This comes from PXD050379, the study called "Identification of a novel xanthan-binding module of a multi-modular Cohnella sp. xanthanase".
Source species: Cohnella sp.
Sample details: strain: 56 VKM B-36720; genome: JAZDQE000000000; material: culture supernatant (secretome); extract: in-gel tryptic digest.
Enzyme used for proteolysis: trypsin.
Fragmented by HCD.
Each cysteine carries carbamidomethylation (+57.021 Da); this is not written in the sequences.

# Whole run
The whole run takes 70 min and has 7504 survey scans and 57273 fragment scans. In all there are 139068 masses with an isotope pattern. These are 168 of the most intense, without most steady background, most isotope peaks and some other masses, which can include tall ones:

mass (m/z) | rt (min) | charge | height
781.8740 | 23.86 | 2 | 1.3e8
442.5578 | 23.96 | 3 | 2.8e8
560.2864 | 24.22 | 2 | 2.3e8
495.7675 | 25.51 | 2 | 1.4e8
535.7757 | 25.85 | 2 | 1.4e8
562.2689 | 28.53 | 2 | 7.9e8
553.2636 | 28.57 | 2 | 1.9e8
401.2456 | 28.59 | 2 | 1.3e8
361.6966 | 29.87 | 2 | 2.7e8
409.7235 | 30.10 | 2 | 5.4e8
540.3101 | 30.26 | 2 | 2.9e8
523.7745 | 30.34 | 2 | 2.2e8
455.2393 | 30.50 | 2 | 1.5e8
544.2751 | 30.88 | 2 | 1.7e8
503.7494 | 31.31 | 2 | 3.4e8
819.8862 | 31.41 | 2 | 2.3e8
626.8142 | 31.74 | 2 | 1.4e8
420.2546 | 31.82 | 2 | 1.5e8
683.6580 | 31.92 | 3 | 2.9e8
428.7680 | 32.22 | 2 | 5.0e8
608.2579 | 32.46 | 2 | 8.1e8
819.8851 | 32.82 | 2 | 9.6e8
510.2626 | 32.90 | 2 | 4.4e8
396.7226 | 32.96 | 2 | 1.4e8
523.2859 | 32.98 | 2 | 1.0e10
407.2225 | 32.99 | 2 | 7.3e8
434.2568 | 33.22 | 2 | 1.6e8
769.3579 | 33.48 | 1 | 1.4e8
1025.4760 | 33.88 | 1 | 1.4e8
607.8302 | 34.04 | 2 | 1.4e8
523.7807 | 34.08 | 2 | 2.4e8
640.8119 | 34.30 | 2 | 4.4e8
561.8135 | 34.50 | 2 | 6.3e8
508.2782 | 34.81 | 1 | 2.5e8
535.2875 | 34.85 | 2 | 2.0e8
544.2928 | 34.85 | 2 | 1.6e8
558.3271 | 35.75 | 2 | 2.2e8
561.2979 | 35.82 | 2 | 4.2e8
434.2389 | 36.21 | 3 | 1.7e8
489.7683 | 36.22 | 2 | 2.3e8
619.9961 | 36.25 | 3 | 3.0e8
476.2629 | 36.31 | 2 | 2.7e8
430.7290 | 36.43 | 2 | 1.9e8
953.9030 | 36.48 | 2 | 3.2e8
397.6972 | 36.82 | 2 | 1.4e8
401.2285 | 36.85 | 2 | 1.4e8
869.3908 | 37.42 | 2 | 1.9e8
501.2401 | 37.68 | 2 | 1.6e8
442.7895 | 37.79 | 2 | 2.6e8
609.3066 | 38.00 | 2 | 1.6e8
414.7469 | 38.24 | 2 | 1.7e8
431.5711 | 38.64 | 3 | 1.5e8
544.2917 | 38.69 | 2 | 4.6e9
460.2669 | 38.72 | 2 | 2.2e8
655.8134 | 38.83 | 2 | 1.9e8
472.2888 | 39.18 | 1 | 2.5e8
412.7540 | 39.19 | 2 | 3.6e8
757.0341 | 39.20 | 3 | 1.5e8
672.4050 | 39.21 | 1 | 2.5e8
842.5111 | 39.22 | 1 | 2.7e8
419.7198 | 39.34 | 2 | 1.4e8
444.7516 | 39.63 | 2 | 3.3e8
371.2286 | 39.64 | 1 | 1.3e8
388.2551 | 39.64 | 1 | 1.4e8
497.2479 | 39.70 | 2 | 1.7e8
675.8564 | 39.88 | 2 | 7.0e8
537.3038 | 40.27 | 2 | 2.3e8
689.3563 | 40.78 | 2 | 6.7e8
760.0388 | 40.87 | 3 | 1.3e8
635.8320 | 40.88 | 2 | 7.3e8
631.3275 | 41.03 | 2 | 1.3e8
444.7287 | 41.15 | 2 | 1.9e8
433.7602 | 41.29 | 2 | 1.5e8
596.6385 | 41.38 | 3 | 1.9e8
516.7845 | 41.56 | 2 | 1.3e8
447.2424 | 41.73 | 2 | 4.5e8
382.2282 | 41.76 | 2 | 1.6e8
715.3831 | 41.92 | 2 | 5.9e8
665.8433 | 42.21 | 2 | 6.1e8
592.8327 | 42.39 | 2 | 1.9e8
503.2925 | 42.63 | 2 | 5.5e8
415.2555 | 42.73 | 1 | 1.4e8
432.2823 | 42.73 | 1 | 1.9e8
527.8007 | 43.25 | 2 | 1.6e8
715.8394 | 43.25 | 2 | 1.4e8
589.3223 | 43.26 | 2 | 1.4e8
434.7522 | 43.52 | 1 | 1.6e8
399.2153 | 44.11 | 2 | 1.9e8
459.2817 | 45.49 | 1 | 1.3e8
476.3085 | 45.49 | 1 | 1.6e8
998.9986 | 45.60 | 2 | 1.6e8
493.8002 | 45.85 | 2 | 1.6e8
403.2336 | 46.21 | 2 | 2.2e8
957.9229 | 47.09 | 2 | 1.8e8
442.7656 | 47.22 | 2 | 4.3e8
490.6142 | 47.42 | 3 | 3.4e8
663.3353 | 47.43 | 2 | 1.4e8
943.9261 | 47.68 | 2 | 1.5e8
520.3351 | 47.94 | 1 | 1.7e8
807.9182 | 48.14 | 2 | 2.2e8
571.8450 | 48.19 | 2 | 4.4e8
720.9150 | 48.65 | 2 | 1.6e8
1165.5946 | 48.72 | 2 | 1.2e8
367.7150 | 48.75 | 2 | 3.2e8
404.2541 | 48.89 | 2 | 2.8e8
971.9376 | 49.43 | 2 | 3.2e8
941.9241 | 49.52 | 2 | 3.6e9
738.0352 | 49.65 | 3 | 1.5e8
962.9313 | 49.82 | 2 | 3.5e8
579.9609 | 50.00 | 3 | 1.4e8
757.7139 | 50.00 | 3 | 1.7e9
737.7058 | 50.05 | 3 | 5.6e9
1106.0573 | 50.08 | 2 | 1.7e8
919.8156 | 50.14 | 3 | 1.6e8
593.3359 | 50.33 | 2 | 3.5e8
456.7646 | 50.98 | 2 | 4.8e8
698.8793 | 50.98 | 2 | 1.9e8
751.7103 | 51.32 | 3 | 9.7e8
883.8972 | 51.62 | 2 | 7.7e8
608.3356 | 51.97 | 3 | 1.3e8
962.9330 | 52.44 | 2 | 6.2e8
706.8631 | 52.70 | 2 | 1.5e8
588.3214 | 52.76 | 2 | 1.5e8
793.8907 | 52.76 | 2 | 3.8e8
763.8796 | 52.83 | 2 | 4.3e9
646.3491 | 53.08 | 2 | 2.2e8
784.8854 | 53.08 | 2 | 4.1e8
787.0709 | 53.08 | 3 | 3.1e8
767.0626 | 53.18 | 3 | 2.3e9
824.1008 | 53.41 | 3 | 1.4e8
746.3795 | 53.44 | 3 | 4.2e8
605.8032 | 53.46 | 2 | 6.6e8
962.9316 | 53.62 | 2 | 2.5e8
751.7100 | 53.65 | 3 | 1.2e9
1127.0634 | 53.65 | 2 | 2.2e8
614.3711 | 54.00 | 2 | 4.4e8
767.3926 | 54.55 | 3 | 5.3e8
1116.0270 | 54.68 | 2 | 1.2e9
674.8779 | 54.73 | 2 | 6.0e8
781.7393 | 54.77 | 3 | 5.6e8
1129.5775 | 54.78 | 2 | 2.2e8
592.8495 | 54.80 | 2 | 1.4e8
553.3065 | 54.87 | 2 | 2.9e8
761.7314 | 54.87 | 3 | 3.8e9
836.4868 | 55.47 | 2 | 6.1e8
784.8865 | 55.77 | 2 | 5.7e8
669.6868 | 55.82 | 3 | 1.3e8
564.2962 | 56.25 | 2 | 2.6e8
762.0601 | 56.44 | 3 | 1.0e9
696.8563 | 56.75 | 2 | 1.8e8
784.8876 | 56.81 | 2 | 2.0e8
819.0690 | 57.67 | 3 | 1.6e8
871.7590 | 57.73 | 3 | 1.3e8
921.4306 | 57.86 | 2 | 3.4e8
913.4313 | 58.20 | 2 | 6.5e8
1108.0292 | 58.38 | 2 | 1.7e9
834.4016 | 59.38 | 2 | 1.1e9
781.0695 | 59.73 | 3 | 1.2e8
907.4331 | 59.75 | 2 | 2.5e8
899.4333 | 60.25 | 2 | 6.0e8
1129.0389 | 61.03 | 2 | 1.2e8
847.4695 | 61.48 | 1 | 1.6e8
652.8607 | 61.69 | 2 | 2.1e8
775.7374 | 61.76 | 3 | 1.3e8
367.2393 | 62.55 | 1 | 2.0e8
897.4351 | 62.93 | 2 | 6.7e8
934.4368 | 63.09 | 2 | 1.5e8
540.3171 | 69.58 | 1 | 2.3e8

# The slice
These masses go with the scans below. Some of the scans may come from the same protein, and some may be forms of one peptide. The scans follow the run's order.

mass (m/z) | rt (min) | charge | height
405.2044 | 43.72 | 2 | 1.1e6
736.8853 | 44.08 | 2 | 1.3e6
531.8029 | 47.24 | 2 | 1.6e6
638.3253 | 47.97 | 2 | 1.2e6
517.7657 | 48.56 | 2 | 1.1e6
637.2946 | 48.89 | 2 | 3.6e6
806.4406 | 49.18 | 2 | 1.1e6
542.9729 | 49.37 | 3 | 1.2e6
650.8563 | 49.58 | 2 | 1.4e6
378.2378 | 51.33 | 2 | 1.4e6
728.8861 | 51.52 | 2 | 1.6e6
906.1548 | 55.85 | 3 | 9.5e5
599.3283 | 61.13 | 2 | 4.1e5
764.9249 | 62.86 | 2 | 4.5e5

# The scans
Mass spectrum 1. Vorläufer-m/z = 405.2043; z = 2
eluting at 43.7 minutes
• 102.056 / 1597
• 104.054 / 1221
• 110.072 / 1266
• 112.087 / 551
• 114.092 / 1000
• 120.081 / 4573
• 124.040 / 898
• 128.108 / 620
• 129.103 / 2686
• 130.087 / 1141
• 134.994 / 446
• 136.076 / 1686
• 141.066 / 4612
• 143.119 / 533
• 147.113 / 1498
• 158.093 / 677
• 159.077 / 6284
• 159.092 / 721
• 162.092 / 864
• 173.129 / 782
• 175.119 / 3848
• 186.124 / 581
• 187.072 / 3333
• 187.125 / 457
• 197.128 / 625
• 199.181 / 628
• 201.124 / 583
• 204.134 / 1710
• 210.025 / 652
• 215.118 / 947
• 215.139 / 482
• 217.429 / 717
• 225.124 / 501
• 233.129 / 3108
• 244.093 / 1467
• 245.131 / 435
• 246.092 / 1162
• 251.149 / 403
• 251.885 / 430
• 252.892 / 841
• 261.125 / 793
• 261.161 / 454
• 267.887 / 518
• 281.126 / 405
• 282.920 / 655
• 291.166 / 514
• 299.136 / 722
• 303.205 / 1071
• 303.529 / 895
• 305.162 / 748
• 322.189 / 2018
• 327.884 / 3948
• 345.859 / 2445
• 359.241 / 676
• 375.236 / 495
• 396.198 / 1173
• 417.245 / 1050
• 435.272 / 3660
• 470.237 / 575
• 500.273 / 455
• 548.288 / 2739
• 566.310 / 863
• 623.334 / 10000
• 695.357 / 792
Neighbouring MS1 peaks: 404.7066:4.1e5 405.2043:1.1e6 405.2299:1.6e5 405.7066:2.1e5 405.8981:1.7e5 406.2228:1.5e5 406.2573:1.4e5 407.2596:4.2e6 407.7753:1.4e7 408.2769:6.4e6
Assignments: 102.056 [imm E]; 104.054 [imm M]; 112.087 [imm R-NH3]; 120.081 [imm F]; 158.093 [y1-NH3]; 159.077 [a2]; 175.119 [y1]; 187.072 [b2]; 244.093 [b3]; 245.131 [internal-ML]; 261.161 [internal-LF]; 305.162 [y2-NH3]; 322.189 [y2]; 396.198 [p-H2O(2+)]; 435.272 [y3]; 566.310 [y4]; 623.334 [y5]
Best hit: GEGMLFR 0.80

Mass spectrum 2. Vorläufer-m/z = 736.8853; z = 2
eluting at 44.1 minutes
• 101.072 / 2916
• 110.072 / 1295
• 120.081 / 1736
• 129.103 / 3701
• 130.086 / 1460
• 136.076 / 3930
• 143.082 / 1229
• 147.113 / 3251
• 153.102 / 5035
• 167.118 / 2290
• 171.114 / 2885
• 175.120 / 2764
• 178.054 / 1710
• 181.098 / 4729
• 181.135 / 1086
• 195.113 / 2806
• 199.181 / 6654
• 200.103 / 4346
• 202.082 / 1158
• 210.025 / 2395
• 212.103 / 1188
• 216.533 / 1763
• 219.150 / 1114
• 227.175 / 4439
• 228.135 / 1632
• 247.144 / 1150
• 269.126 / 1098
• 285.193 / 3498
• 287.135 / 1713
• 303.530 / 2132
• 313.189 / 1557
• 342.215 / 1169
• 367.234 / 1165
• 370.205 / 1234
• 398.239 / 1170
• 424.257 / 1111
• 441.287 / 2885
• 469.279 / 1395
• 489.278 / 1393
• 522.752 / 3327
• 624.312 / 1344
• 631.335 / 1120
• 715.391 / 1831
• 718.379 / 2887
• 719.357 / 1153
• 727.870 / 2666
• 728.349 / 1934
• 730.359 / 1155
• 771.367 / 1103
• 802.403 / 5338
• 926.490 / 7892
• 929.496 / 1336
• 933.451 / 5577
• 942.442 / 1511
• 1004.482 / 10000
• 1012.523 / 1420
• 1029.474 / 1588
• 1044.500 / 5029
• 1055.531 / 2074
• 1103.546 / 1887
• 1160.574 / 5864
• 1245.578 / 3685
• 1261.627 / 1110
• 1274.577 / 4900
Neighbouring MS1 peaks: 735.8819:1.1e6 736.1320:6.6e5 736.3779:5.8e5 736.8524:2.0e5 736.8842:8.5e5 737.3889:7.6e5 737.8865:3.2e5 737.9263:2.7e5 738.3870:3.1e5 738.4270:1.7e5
Assignments: 101.072 [imm Q]; 129.103 [y1-H2O]; 130.086 [y1-NH3]; 143.082 [b2]; 147.113 [y1]; 200.103 [b3]; 228.135 [internal-GLG]; 285.193 [a4]; 313.189 [b4]; 342.215 [a5]; 370.205 [b5]; 469.279 [b6]; 631.335 [y6]; 727.870 [p-H2O(2+)]; 728.349 [y7-NH3]; 802.403 [y8]; 933.451 [y9]; 1004.482 [y10]; 1103.546 [y11]; 1160.574 [y12]
Best hit: AAGLGVAMGNAQDAVK 0.99

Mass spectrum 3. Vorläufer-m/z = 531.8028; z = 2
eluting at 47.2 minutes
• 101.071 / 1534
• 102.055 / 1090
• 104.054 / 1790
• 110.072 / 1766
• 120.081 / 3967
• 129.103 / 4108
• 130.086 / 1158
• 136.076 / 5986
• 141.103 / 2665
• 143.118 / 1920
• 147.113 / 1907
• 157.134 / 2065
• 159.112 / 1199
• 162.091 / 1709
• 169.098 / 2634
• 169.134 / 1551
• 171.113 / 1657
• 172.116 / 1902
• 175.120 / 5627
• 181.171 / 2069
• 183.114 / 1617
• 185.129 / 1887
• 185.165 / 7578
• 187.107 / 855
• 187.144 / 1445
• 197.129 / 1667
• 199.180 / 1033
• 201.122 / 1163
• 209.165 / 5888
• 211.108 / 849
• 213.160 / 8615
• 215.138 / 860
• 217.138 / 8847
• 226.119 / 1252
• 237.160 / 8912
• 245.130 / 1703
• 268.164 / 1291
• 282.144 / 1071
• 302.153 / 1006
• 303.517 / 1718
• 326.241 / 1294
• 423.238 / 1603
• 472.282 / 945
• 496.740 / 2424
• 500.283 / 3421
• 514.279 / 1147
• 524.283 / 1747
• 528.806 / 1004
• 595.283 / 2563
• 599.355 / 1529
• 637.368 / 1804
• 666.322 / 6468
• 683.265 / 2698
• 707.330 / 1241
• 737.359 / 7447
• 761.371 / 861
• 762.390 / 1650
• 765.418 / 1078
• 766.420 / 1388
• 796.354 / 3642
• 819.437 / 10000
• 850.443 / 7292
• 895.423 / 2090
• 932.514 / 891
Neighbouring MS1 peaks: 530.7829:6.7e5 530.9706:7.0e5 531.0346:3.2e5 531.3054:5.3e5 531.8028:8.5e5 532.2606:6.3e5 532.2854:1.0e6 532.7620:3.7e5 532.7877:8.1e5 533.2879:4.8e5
Assignments: 120.081 [imm F]; 175.120 [y1]; 185.165 [a2]; 213.160 [b2]; 326.241 [b3]; 423.238 [y3]; 595.283 [y5]; 666.322 [y6]; 737.359 [y7]; 850.443 [y8]
Best hit: VLLAAGDTFR 0.99
Probable co-eluting peptide: MIGYVPIDR, charge 2, m/z 532.29; its peaks: 245.130 [b2]; 302.153 [b3]; 500.283 [y4]; 599.355 [y5]; 819.437 [y7]

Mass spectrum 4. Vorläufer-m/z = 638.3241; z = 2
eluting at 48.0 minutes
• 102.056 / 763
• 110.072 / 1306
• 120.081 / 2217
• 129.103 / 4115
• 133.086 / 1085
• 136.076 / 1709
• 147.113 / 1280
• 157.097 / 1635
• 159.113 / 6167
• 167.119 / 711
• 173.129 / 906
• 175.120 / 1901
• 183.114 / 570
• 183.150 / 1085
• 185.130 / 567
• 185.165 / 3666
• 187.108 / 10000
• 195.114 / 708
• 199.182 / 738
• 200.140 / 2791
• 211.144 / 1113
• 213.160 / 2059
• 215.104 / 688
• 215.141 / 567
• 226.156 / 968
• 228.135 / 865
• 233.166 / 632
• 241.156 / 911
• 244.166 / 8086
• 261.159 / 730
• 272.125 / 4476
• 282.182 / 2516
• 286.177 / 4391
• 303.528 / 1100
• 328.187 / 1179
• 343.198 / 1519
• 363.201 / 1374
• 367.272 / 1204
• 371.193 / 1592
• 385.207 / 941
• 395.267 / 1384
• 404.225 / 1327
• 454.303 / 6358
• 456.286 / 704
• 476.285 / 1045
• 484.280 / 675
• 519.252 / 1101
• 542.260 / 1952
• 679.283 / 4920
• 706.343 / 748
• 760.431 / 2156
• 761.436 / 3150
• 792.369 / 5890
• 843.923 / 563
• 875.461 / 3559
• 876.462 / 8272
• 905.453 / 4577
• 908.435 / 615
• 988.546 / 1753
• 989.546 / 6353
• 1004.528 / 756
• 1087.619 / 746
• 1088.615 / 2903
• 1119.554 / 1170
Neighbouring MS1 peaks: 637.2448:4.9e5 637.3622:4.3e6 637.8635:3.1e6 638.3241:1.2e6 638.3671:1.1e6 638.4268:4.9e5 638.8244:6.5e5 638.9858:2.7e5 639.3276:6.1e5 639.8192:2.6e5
Assignments: 129.103 [a2]; 157.097 [b2]; 175.120 [y1]; 272.125 [b3]; 328.187 [internal-DVL]; 343.198 [a4]; 371.193 [b4]; 404.225 [y4]; 456.286 [a5]; 484.280 [b5]; 519.252 [y5]; 679.283 [y6]; 792.369 [y7]; 905.453 [y8]; 1004.528 [y9]; 1119.554 [y10]
Best hit: GVDVLLCDTAGR 0.99

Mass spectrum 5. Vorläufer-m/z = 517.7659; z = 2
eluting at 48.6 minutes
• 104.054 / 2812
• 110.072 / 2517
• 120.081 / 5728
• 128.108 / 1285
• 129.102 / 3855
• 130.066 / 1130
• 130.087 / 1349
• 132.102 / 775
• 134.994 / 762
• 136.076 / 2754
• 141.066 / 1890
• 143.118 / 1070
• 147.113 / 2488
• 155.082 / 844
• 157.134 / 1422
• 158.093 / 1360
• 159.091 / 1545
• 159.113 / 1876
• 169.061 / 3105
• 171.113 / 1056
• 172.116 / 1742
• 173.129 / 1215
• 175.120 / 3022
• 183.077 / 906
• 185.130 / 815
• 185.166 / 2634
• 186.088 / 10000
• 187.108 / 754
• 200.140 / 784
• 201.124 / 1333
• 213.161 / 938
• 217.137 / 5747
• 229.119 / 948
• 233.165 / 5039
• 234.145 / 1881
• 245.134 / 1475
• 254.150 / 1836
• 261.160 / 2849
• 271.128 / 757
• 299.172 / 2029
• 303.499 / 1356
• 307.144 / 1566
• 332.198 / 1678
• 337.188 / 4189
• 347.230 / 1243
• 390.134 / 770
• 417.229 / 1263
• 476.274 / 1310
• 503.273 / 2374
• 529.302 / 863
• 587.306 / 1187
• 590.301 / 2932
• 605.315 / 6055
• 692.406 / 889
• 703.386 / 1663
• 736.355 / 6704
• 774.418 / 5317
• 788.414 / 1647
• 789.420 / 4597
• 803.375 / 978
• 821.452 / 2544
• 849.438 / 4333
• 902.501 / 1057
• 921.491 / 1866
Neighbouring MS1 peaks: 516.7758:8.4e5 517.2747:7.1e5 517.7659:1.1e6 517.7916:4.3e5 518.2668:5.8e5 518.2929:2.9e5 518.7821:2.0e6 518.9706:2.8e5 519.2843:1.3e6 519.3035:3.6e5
Assignments: 104.054 [imm M]; 129.102 [y1-H2O]; 130.087 [y1-NH3]; 147.113 [y1]; 158.093 [a2]; 169.061 [b2-NH3]; 186.088 [b2]; 234.145 [y2]; 299.172 [b3]; 347.230 [y3]; 390.134 [internal-MEE]; 476.274 [y4]; 587.306 [y5-H2O]; 605.315 [y5]; 736.355 [y6]; 849.438 [y7]
Best hit: ANLMEELSK 0.99

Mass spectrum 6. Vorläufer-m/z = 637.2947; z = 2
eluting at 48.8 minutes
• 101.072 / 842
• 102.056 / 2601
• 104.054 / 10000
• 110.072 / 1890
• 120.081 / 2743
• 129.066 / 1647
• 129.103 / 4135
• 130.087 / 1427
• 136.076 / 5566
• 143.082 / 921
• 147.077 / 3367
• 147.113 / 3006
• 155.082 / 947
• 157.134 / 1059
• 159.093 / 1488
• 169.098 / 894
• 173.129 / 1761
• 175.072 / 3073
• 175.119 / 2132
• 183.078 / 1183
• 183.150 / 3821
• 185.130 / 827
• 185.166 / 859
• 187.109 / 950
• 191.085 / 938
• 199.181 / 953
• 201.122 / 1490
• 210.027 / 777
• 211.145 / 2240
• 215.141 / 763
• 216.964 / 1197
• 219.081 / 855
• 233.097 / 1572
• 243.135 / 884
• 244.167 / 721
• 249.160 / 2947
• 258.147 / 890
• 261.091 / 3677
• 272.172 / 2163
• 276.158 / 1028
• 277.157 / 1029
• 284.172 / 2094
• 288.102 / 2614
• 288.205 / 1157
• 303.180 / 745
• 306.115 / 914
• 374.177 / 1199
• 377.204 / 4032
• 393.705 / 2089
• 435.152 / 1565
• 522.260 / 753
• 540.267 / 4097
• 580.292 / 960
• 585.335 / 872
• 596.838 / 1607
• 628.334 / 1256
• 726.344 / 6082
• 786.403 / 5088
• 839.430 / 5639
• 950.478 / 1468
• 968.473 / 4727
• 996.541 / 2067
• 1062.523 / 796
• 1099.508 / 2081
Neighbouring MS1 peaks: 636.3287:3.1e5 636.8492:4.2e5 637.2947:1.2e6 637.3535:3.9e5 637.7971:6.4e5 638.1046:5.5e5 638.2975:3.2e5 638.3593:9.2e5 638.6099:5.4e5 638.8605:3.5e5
Assignments: 102.056 [imm E]; 104.054 [imm M]; 129.103 [y1-H2O]; 130.087 [y1-NH3]; 136.076 [imm Y]; 147.077 [a2]; 147.113 [y1]; 159.093 [imm W]; 175.072 [b2]; 191.085 [internal-SM-CO]; 215.141 [internal-EL-CO]; 219.081 [internal-SM]; 233.097 [internal-ME-CO]; 243.135 [internal-EL]; 258.147 [y2-H2O]; 261.091 [internal-ME]; 276.158 [y2]; 288.102 [b3-H2O]; 306.115 [b3]; 374.177 [internal-MEL]; 377.204 [y3]; 435.152 [b4]; 522.260 [y4-H2O]; 540.267 [y4]; 726.344 [y5]; 839.430 [y6]; 950.478 [y7-H2O]; 968.473 [y7]; 1099.508 [y8]
Best hit: SSMELWYTEK 0.99

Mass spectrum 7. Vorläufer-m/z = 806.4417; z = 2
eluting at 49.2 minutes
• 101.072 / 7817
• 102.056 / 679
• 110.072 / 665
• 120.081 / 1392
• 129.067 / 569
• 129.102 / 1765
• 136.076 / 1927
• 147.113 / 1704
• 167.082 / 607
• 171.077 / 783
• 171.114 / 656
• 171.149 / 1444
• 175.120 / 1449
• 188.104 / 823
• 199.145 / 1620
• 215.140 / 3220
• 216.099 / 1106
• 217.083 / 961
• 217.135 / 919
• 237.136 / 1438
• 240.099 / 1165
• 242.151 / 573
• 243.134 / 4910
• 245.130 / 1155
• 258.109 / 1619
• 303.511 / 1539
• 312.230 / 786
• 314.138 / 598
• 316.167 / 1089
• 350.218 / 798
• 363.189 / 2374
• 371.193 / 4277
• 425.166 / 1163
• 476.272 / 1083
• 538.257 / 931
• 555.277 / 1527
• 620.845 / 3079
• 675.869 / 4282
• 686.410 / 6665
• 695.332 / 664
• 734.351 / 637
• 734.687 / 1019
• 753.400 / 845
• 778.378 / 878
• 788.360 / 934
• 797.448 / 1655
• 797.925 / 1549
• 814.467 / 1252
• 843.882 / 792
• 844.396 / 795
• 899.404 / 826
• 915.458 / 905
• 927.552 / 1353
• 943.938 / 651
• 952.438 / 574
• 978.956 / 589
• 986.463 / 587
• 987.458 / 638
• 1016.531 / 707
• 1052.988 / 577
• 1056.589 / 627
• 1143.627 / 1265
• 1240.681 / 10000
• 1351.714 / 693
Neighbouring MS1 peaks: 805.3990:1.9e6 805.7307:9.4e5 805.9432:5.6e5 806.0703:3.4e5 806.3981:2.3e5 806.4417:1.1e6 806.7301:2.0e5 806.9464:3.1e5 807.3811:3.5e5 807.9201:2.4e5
Assignments: 101.072 [imm Q]; 102.056 [imm E]; 129.102 [y1-H2O]; 147.113 [y1]; 215.140 [a2]; 217.083 [internal-SE]; 240.099 [internal-EQ-H2O]; 242.151 [internal-LQ]; 243.134 [b2]; 258.109 [internal-EQ]; 363.189 [y3]; 371.193 [b3]; 476.272 [y4]; 538.257 [b5-NH3]; 555.277 [b5]; 620.845 [y11(2+)]; 675.869 [y12-H2O(2+)]; 686.410 [y6]; 797.448 [y7-NH3]; 814.467 [y7]; 927.552 [y8]; 1056.589 [y9]; 1143.627 [y10]; 1240.681 [y11]; 1351.714 [y12-NH3]
Best hit: IEQPSELQPILSEK with an M+1 precursor 0.99

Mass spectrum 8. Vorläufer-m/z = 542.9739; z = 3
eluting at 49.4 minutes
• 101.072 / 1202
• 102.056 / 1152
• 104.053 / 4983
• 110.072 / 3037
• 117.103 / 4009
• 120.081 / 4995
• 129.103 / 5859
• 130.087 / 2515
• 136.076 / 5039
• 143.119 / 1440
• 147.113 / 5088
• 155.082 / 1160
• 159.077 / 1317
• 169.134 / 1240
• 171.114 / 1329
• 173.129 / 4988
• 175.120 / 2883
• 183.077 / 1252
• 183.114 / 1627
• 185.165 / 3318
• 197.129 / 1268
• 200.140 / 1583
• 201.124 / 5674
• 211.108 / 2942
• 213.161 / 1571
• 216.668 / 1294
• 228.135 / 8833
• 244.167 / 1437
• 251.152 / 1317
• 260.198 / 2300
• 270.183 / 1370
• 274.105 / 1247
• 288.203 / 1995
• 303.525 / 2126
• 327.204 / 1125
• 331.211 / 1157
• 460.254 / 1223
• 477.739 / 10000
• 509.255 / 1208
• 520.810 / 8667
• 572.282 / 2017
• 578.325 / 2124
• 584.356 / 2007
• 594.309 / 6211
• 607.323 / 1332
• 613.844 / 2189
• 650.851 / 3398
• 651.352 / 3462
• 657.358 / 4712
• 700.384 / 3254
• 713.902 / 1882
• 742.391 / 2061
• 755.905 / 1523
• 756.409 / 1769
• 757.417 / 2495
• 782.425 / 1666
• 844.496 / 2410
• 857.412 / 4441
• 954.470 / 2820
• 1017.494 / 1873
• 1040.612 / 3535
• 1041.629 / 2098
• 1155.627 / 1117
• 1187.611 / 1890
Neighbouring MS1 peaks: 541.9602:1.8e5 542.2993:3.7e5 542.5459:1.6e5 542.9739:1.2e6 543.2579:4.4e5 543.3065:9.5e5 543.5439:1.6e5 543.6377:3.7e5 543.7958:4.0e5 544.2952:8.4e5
Assignments: 102.056 [imm E]; 173.129 [a2]; 175.120 [y1]; 183.114 [b2-H2O]; 201.124 [b2]; 274.105 [internal-SAD]; 520.810 [y9(2+)]; 578.325 [y10(2+)]; 613.844 [y11(2+)]; 657.358 [y12(2+)]; 713.902 [y13(2+)]; 757.417 [y14(2+)]; 844.496 [y7]; 1040.612 [y9]
Best hit: ISLSADPVEEIKVAR 0.99

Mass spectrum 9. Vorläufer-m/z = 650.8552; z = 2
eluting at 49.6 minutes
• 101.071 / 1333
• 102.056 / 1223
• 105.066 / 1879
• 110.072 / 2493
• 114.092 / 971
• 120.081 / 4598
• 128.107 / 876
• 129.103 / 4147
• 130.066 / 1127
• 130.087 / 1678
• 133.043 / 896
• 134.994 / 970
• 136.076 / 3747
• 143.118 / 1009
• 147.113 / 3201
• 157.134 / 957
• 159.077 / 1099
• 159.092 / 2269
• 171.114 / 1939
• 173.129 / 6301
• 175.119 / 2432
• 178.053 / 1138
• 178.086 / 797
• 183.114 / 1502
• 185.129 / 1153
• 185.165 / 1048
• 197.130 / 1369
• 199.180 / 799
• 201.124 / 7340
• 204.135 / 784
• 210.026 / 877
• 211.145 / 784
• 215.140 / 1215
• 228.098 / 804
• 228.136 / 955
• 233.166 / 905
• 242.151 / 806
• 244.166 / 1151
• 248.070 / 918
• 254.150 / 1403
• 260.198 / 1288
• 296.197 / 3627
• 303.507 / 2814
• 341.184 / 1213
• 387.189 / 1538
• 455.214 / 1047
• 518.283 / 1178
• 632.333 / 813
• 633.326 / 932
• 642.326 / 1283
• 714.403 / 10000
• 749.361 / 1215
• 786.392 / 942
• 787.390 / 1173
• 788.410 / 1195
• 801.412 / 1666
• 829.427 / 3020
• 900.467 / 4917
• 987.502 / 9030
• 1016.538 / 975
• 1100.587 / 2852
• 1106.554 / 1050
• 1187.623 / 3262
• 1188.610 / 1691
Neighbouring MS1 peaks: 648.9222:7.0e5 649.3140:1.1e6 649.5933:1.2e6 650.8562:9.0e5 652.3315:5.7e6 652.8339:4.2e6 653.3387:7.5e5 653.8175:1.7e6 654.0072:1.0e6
Against scan 8, the neutral mass is about 326.20 Da lighter. Recurring here: scan 8's b2. Moved by the same mass: that scan's y7 to 518.283 (y4 here), y9 to 714.403 (y6 here).
Assignments: 102.056 [imm E]; 129.103 [y1-H2O]; 130.087 [y1-NH3]; 147.113 [y1]; 159.077 [internal-SA]; 173.129 [a2]; 183.114 [b2-H2O]; 197.130 [internal-PV]; 201.124 [b2]; 260.198 [y2]; 296.197 [b3-H2O]; 387.189 [internal-LSAD]; 455.214 [internal-PVEE]; 518.283 [y4]; 714.403 [y6]; 829.427 [y7]; 900.467 [y8]; 987.502 [y9]; 1100.587 [y10]; 1187.623 [y11]
Best hit: ISLSADPVEEIK 0.99

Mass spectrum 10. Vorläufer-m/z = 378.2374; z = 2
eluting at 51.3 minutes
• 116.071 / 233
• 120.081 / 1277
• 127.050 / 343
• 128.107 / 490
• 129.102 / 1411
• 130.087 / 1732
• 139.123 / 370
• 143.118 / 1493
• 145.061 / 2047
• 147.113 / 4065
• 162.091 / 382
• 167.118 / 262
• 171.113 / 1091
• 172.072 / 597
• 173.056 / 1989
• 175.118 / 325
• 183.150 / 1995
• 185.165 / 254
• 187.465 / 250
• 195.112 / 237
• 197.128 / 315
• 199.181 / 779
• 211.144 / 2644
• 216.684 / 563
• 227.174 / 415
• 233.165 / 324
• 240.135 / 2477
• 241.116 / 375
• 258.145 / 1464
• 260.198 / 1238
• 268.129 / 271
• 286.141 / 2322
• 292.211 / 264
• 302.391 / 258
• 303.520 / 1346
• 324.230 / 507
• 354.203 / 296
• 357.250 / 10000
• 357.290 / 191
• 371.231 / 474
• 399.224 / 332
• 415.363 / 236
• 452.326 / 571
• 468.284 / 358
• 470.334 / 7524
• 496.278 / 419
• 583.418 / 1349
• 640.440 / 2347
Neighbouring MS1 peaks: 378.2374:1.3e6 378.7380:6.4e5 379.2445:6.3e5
Assignments: 129.102 [y1-H2O]; 130.087 [y1-NH3]; 147.113 [y1]; 183.150 [internal-PL-CO]; 211.144 [internal-PL]; 258.145 [a3]; 260.198 [y2]; 268.129 [b3-H2O]; 286.141 [b3]; 324.230 [internal-LPI]; 357.250 [y3]; 371.231 [a4]; 399.224 [b4]; 452.326 [y4-H2O]; 468.284 [a5]; 470.334 [y4]; 496.278 [b5]
Best hit: STPLPIK 0.80

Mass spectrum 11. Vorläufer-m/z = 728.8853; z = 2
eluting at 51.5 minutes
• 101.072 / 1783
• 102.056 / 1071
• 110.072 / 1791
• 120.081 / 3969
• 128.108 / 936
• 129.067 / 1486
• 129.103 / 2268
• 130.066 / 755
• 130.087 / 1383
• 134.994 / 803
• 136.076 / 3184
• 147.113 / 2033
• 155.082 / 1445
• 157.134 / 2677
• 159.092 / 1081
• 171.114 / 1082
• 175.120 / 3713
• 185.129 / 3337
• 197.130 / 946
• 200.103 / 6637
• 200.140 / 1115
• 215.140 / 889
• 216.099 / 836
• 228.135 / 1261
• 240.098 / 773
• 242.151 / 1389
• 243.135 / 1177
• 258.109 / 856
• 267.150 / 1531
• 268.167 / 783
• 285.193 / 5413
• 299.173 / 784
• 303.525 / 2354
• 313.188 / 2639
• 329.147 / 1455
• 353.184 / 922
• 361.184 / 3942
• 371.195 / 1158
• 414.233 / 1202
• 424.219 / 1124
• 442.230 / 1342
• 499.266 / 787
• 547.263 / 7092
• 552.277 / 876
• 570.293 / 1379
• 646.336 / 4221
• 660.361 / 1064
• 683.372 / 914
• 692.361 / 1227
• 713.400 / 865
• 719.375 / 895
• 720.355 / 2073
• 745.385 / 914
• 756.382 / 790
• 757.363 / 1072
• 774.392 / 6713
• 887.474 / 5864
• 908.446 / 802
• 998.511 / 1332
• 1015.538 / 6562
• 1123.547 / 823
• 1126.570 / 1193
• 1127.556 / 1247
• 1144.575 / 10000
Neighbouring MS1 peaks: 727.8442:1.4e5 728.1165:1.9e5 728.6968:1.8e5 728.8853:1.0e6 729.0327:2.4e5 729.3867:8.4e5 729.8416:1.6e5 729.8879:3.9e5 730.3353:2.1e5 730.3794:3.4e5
Assignments: 101.072 [a2]; 102.056 [imm E]; 129.067 [b2]; 157.134 [internal-AI-CO]; 159.092 [imm W]; 175.120 [y1]; 185.129 [internal-AI]; 200.103 [b3]; 200.140 [internal-QV-CO]; 215.140 [internal-IE-CO]; 228.135 [internal-QV]; 240.098 [internal-EQ-H2O]; 242.151 [internal-QL]; 243.135 [internal-IE]; 258.109 [internal-EQ]; 285.193 [a4]; 313.188 [b4]; 353.184 [internal-IEQ-H2O]; 361.184 [y3]; 371.195 [internal-IEQ]; 414.233 [a5]; 424.219 [b5-H2O]; 442.230 [b5]; 499.266 [y8-H2O(2+)]; 547.263 [y4]; 552.277 [b6-H2O]; 570.293 [b6]; 646.336 [y5]; 683.372 [b7]; 756.382 [y6-H2O]; 757.363 [y6-NH3]; 774.392 [y6]; 887.474 [y7]; 998.511 [y8-NH3]; 1015.538 [y8]; 1126.570 [y9-H2O]; 1127.556 [y9-NH3]; 1144.575 [y9]
Best hit: AGAIEQLQVWGER 0.99

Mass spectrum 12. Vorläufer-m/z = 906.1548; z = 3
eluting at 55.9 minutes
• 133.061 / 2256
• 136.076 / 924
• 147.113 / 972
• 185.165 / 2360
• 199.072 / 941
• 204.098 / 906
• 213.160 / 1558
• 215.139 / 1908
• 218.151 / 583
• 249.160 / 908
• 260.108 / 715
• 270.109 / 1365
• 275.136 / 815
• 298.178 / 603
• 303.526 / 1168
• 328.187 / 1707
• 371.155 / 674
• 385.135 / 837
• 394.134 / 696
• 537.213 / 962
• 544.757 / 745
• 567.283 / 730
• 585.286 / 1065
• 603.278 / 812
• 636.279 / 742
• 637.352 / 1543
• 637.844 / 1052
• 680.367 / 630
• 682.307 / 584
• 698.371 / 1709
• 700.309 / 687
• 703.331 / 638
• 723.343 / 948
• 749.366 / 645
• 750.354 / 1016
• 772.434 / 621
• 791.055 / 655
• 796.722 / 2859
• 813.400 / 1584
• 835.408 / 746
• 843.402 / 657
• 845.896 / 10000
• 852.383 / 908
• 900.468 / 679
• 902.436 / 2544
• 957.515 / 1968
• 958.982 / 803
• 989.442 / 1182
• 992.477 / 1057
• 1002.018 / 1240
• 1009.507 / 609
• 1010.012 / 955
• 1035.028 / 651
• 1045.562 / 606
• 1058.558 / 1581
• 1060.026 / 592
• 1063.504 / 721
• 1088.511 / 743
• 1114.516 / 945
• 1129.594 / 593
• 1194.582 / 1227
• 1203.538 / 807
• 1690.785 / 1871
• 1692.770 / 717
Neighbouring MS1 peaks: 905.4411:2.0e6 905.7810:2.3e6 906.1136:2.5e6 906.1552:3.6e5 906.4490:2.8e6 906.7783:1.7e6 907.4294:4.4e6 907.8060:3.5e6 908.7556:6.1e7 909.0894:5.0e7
Assignments: 147.113 [y1]; 215.139 [a2]; 218.151 [y2]; 772.434 [y7]; 843.402 [b8-H2O]; 957.515 [y9]; 1058.558 [y10]; 1129.594 [y11]
Best hit: EIPSAPHETLLVLDAATGQNALQQAK with an M+1 precursor 0.60

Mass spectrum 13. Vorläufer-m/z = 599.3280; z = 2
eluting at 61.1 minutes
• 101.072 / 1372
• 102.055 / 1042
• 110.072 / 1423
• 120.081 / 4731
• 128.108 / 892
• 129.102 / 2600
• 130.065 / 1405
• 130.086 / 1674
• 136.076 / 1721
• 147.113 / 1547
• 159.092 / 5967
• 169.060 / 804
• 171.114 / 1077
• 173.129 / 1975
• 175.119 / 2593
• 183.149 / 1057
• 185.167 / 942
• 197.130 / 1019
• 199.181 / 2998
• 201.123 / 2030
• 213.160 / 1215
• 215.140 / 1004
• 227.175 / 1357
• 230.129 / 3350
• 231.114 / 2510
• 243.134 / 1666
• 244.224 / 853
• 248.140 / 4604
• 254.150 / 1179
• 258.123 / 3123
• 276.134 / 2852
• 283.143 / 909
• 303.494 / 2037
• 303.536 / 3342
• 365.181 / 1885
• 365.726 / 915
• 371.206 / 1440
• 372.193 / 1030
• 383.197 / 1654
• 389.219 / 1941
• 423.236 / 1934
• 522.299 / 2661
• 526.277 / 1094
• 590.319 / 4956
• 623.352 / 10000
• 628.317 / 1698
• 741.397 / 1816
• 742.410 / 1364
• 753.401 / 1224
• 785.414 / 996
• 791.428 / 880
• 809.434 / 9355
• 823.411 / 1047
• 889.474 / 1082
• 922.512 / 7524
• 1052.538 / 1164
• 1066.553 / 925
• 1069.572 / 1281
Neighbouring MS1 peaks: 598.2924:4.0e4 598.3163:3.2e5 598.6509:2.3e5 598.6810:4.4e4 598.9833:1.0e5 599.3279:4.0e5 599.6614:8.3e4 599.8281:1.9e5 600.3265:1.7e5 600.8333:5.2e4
Assignments: 101.072 [a1]; 120.081 [imm F]; 159.092 [imm W]; 173.129 [internal-TV-CO]; 175.119 [y1]; 201.123 [internal-TV]; 248.140 [a2]; 258.123 [b2-H2O]; 276.134 [b2]; 371.206 [b3-H2O]; 372.193 [b3-NH3]; 389.219 [b3]; 423.236 [y3]; 522.299 [y4]; 590.319 [p-H2O(2+)]; 623.352 [y5]; 791.428 [y6-H2O]; 809.434 [y6]; 922.512 [y7]
Best hit: QFLWTVFTR 0.98

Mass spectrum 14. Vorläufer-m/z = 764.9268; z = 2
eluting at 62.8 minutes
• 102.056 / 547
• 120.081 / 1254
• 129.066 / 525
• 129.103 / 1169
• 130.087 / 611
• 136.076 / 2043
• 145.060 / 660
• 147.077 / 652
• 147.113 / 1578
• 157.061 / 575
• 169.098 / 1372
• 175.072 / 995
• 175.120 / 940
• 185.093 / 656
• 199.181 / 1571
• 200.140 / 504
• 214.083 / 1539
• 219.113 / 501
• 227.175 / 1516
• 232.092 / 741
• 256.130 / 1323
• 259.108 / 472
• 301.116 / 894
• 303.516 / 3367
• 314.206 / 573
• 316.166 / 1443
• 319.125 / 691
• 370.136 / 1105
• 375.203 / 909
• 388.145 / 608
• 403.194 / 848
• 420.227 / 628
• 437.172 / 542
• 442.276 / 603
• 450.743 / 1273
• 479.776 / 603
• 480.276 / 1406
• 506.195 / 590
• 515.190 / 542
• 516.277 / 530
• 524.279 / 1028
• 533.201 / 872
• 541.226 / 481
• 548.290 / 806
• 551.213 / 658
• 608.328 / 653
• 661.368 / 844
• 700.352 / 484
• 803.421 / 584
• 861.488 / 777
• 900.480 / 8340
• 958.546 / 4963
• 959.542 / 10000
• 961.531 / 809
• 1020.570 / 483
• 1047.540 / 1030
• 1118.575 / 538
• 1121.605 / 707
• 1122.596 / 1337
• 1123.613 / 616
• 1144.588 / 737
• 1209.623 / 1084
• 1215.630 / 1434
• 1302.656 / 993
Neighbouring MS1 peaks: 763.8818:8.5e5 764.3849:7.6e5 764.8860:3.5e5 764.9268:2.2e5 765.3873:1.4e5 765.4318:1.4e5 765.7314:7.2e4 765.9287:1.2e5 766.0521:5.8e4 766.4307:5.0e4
Assignments: 120.081 [imm F]; 175.120 [y1]; 199.181 [a2]; 227.175 [b2]; 256.130 [internal-SPA]; 314.206 [b3]; 316.166 [internal-PAF]; 403.194 [internal-SPAF]; 442.276 [y4]; 450.743 [y8(2+)]; 524.279 [y9(2+)]; 608.328 [y11(2+)]; 803.421 [y7]; 900.480 [y8]; 1047.540 [y9]; 1118.575 [y10]; 1215.630 [y11]; 1302.656 [y12]
Best hit: LLSPAFPMVMPGIR 0.99
Probable co-eluting peptide: SSGSSYPSLLQCLK, charge 2, m/z 763.88; its peaks: 147.113 [y1]; 175.072 [b2]; 232.092 [b3]; 319.125 [b4]; 420.227 [y3]; 661.368 [y5]; 861.488 [y7]; 1121.605 [y9]

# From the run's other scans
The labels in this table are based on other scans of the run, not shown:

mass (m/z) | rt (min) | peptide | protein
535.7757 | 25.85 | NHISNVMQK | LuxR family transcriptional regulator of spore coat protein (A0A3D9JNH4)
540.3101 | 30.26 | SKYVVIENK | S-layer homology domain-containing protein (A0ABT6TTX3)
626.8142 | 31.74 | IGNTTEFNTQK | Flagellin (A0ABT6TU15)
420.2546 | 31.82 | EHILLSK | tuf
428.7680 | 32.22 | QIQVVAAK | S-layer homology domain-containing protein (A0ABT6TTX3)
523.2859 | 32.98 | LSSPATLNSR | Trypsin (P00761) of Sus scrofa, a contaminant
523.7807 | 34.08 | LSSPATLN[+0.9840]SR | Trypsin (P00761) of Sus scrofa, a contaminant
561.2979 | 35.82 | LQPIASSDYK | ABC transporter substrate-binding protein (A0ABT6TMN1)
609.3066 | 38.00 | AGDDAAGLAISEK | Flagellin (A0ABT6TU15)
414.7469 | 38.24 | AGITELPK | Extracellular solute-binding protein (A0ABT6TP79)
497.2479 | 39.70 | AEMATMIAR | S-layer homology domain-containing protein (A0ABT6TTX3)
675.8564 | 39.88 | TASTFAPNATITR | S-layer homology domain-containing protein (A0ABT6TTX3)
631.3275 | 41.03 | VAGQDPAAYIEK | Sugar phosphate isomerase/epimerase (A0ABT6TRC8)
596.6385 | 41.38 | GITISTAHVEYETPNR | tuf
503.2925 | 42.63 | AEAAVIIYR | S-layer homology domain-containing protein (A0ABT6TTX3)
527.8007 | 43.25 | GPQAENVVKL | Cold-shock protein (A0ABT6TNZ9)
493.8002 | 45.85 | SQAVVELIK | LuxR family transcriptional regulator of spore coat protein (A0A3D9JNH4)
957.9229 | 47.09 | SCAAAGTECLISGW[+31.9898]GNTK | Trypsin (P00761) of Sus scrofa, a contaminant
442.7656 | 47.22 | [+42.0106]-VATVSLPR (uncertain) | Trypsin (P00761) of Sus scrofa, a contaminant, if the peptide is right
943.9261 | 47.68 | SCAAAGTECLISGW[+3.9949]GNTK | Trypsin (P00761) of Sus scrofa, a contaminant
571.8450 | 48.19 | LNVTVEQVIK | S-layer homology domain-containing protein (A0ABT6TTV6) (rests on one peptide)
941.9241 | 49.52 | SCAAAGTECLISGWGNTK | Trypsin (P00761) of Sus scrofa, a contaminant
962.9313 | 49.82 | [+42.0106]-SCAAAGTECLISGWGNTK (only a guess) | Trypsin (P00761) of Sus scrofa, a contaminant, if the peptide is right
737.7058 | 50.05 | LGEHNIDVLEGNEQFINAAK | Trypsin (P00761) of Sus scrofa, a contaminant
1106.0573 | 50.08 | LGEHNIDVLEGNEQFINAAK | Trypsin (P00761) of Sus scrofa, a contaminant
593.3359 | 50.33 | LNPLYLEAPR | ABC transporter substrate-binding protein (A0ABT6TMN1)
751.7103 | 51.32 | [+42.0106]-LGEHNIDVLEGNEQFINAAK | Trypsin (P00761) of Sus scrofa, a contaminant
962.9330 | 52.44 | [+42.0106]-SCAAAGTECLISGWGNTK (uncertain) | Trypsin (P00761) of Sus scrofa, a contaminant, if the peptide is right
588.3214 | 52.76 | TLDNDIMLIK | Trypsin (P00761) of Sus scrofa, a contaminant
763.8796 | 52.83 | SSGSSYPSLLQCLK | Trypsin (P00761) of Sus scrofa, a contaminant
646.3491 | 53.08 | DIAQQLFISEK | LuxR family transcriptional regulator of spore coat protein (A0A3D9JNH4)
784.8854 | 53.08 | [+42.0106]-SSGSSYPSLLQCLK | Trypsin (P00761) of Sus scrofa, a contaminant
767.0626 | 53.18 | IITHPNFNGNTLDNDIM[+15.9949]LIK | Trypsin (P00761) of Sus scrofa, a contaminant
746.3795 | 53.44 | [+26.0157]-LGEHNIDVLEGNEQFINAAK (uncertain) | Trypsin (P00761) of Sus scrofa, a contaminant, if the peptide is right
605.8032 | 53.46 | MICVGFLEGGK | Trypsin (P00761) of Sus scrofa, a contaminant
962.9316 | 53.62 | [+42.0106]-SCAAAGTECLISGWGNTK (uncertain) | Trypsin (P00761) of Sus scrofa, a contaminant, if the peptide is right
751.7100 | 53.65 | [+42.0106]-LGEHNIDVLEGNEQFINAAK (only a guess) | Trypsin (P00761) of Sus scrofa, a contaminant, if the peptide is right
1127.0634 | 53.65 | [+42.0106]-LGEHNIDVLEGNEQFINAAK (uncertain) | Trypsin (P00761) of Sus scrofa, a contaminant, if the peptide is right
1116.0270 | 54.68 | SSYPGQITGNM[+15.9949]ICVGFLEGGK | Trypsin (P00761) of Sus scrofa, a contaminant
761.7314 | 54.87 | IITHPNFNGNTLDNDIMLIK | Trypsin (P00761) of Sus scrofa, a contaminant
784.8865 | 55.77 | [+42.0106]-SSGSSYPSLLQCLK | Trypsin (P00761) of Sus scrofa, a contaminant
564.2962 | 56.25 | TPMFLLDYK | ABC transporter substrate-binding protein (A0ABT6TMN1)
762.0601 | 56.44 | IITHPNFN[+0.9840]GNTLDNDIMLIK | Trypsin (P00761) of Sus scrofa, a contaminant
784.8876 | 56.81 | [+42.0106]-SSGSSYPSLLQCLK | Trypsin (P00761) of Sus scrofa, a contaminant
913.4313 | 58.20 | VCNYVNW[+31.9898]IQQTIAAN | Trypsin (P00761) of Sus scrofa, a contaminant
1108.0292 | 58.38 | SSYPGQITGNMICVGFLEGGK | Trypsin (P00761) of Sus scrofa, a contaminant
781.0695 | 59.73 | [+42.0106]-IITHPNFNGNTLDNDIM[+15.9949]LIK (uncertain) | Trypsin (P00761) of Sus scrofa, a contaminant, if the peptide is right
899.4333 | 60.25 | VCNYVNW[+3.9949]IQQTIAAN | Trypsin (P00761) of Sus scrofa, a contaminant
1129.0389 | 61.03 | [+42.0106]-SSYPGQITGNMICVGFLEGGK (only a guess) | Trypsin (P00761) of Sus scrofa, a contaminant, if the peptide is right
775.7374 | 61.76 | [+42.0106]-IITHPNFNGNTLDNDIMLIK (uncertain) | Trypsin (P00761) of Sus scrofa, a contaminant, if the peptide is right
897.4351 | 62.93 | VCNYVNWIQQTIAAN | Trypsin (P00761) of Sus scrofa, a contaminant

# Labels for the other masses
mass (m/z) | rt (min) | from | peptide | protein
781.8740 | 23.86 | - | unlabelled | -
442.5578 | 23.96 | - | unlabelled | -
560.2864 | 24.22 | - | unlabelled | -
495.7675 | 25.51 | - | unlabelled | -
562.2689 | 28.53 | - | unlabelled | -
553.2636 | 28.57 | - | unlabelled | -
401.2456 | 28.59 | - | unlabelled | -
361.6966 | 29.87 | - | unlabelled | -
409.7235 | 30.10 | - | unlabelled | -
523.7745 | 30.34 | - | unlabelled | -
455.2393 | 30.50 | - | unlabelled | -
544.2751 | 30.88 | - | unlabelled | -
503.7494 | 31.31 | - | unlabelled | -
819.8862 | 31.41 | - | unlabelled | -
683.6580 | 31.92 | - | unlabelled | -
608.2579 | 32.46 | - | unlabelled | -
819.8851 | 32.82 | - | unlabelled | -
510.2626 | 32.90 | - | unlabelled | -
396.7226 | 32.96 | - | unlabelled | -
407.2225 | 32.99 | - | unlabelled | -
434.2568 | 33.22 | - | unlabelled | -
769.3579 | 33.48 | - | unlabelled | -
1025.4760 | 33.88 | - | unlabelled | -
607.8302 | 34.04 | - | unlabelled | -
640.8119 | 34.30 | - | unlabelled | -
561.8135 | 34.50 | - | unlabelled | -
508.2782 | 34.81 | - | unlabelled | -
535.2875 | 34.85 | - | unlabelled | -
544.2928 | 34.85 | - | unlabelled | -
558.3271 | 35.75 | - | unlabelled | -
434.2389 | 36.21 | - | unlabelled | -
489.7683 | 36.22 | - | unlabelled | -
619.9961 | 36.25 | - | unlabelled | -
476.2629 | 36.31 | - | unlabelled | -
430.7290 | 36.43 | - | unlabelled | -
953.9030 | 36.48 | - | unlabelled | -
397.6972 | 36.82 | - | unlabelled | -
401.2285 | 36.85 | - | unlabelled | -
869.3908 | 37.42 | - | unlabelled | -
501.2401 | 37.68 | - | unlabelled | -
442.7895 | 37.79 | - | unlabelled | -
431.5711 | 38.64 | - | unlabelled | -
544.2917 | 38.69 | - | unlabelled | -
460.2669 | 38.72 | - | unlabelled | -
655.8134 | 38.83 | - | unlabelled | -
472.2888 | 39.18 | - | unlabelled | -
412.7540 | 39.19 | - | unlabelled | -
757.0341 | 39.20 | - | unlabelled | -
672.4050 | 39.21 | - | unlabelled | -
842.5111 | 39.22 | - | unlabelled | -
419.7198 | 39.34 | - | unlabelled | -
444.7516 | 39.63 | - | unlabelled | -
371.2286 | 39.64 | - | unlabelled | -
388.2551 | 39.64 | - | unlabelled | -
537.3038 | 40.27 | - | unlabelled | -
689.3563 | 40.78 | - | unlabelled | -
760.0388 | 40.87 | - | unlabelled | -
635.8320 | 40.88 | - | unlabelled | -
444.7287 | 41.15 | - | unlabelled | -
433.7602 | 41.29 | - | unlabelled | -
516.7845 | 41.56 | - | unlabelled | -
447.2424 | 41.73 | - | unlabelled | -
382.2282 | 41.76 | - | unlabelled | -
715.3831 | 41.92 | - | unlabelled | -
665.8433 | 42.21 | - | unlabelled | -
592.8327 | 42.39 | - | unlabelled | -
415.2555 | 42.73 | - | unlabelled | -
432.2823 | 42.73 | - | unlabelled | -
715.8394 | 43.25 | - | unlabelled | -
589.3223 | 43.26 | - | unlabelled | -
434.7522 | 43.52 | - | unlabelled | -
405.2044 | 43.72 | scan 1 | GEGMLFR (uncertain) | ispG, if the peptide is right
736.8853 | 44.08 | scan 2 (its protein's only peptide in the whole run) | AAGLGVAMGNAQDAVK | Cof-type HAD-IIB family hydrolase (A0ABT6TC58) (rests on one peptide)
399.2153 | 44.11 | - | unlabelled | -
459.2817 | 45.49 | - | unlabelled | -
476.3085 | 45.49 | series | likely a PEG-type polymer or detergent, one of a series with steps of C2H4O | -
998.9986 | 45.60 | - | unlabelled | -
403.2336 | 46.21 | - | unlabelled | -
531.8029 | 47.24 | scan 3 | VLLAAGDTFR | ftsY
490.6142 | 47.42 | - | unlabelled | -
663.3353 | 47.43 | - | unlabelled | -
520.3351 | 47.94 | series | likely a PEG-type polymer or detergent, one of a series with steps of C2H4O | -
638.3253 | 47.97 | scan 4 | GVDVLLCDTAGR | ftsY
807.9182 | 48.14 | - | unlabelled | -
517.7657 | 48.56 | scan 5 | ANLMEELSK | ftsY
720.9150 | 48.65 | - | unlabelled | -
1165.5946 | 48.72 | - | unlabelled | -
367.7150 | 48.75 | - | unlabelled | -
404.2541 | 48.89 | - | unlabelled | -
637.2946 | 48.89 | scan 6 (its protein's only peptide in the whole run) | SSMELWYTEK | speE (rests on one peptide)
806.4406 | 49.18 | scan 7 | IEQPSELQPILSEK with an M+1 precursor | ftsY
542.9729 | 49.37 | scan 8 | ISLSADPVEEIKVAR | ispG
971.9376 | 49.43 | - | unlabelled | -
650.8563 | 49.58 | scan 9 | ISLSADPVEEIK | ispG
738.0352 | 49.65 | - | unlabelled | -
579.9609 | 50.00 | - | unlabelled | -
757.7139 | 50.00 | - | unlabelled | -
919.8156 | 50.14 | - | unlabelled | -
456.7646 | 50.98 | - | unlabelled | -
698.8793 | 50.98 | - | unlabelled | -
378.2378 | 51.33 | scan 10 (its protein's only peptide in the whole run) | STPLPIK (uncertain) | Carbohydrate ABC transporter membrane protein 2 (CUT1 family) (A0A3D9JRI1), if the peptide is right (rests on one peptide)
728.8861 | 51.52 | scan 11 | AGAIEQLQVWGER | ftsY
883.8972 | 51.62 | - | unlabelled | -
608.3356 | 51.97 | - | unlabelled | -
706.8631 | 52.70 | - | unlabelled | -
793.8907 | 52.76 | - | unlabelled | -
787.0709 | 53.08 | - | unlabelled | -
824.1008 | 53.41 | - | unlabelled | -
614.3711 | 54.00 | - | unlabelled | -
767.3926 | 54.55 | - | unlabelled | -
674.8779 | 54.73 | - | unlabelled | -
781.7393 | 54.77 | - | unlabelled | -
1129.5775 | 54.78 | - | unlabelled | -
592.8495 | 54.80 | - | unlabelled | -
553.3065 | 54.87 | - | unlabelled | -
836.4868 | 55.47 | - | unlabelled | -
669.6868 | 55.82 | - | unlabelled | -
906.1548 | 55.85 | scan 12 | EIPSAPHETLLVLDAATGQNALQQAK with an M+1 precursor (uncertain) | ftsY, if the peptide is right
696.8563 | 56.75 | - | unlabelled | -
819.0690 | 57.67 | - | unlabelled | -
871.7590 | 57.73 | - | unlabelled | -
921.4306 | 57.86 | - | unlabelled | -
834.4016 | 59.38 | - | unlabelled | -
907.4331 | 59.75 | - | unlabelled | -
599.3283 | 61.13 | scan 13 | QFLWTVFTR | UbiD family decarboxylase (A0ABT6TBS2)
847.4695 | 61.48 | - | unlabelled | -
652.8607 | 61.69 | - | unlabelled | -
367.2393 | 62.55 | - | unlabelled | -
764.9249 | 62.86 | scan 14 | LLSPAFPMVMPGIR | UbiD family decarboxylase (A0ABT6TBS2)
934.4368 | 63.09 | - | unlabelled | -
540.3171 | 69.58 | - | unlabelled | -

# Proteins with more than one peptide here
- Scans 3, 4, 5, 7 and 11: 5 peptides of Signal recognition particle receptor FtsY (ftsY, A0ABT6TJ27, Cohnella hashimotonis). These scans cover residues 85-98, 150-172, 201-212 and 217-225 of its 332 residues. Scan 12 may belong here too.
- Scans 8 and 9: 2 peptides of 4-hydroxy-3-methylbut-2-en-1-yl diphosphate synthase (flavodoxin) (ispG, A0ABT6TG76, Cohnella hashimotonis). These scans cover residues 233-247 of its 379 residues. Scan 1 may belong here too.
- Scans 13 and 14: 2 peptides of UbiD family decarboxylase (KB449_04795, A0ABT6TBS2, Cohnella hashimotonis). These scans cover residues 331-344 and 523-531 of its 591 residues.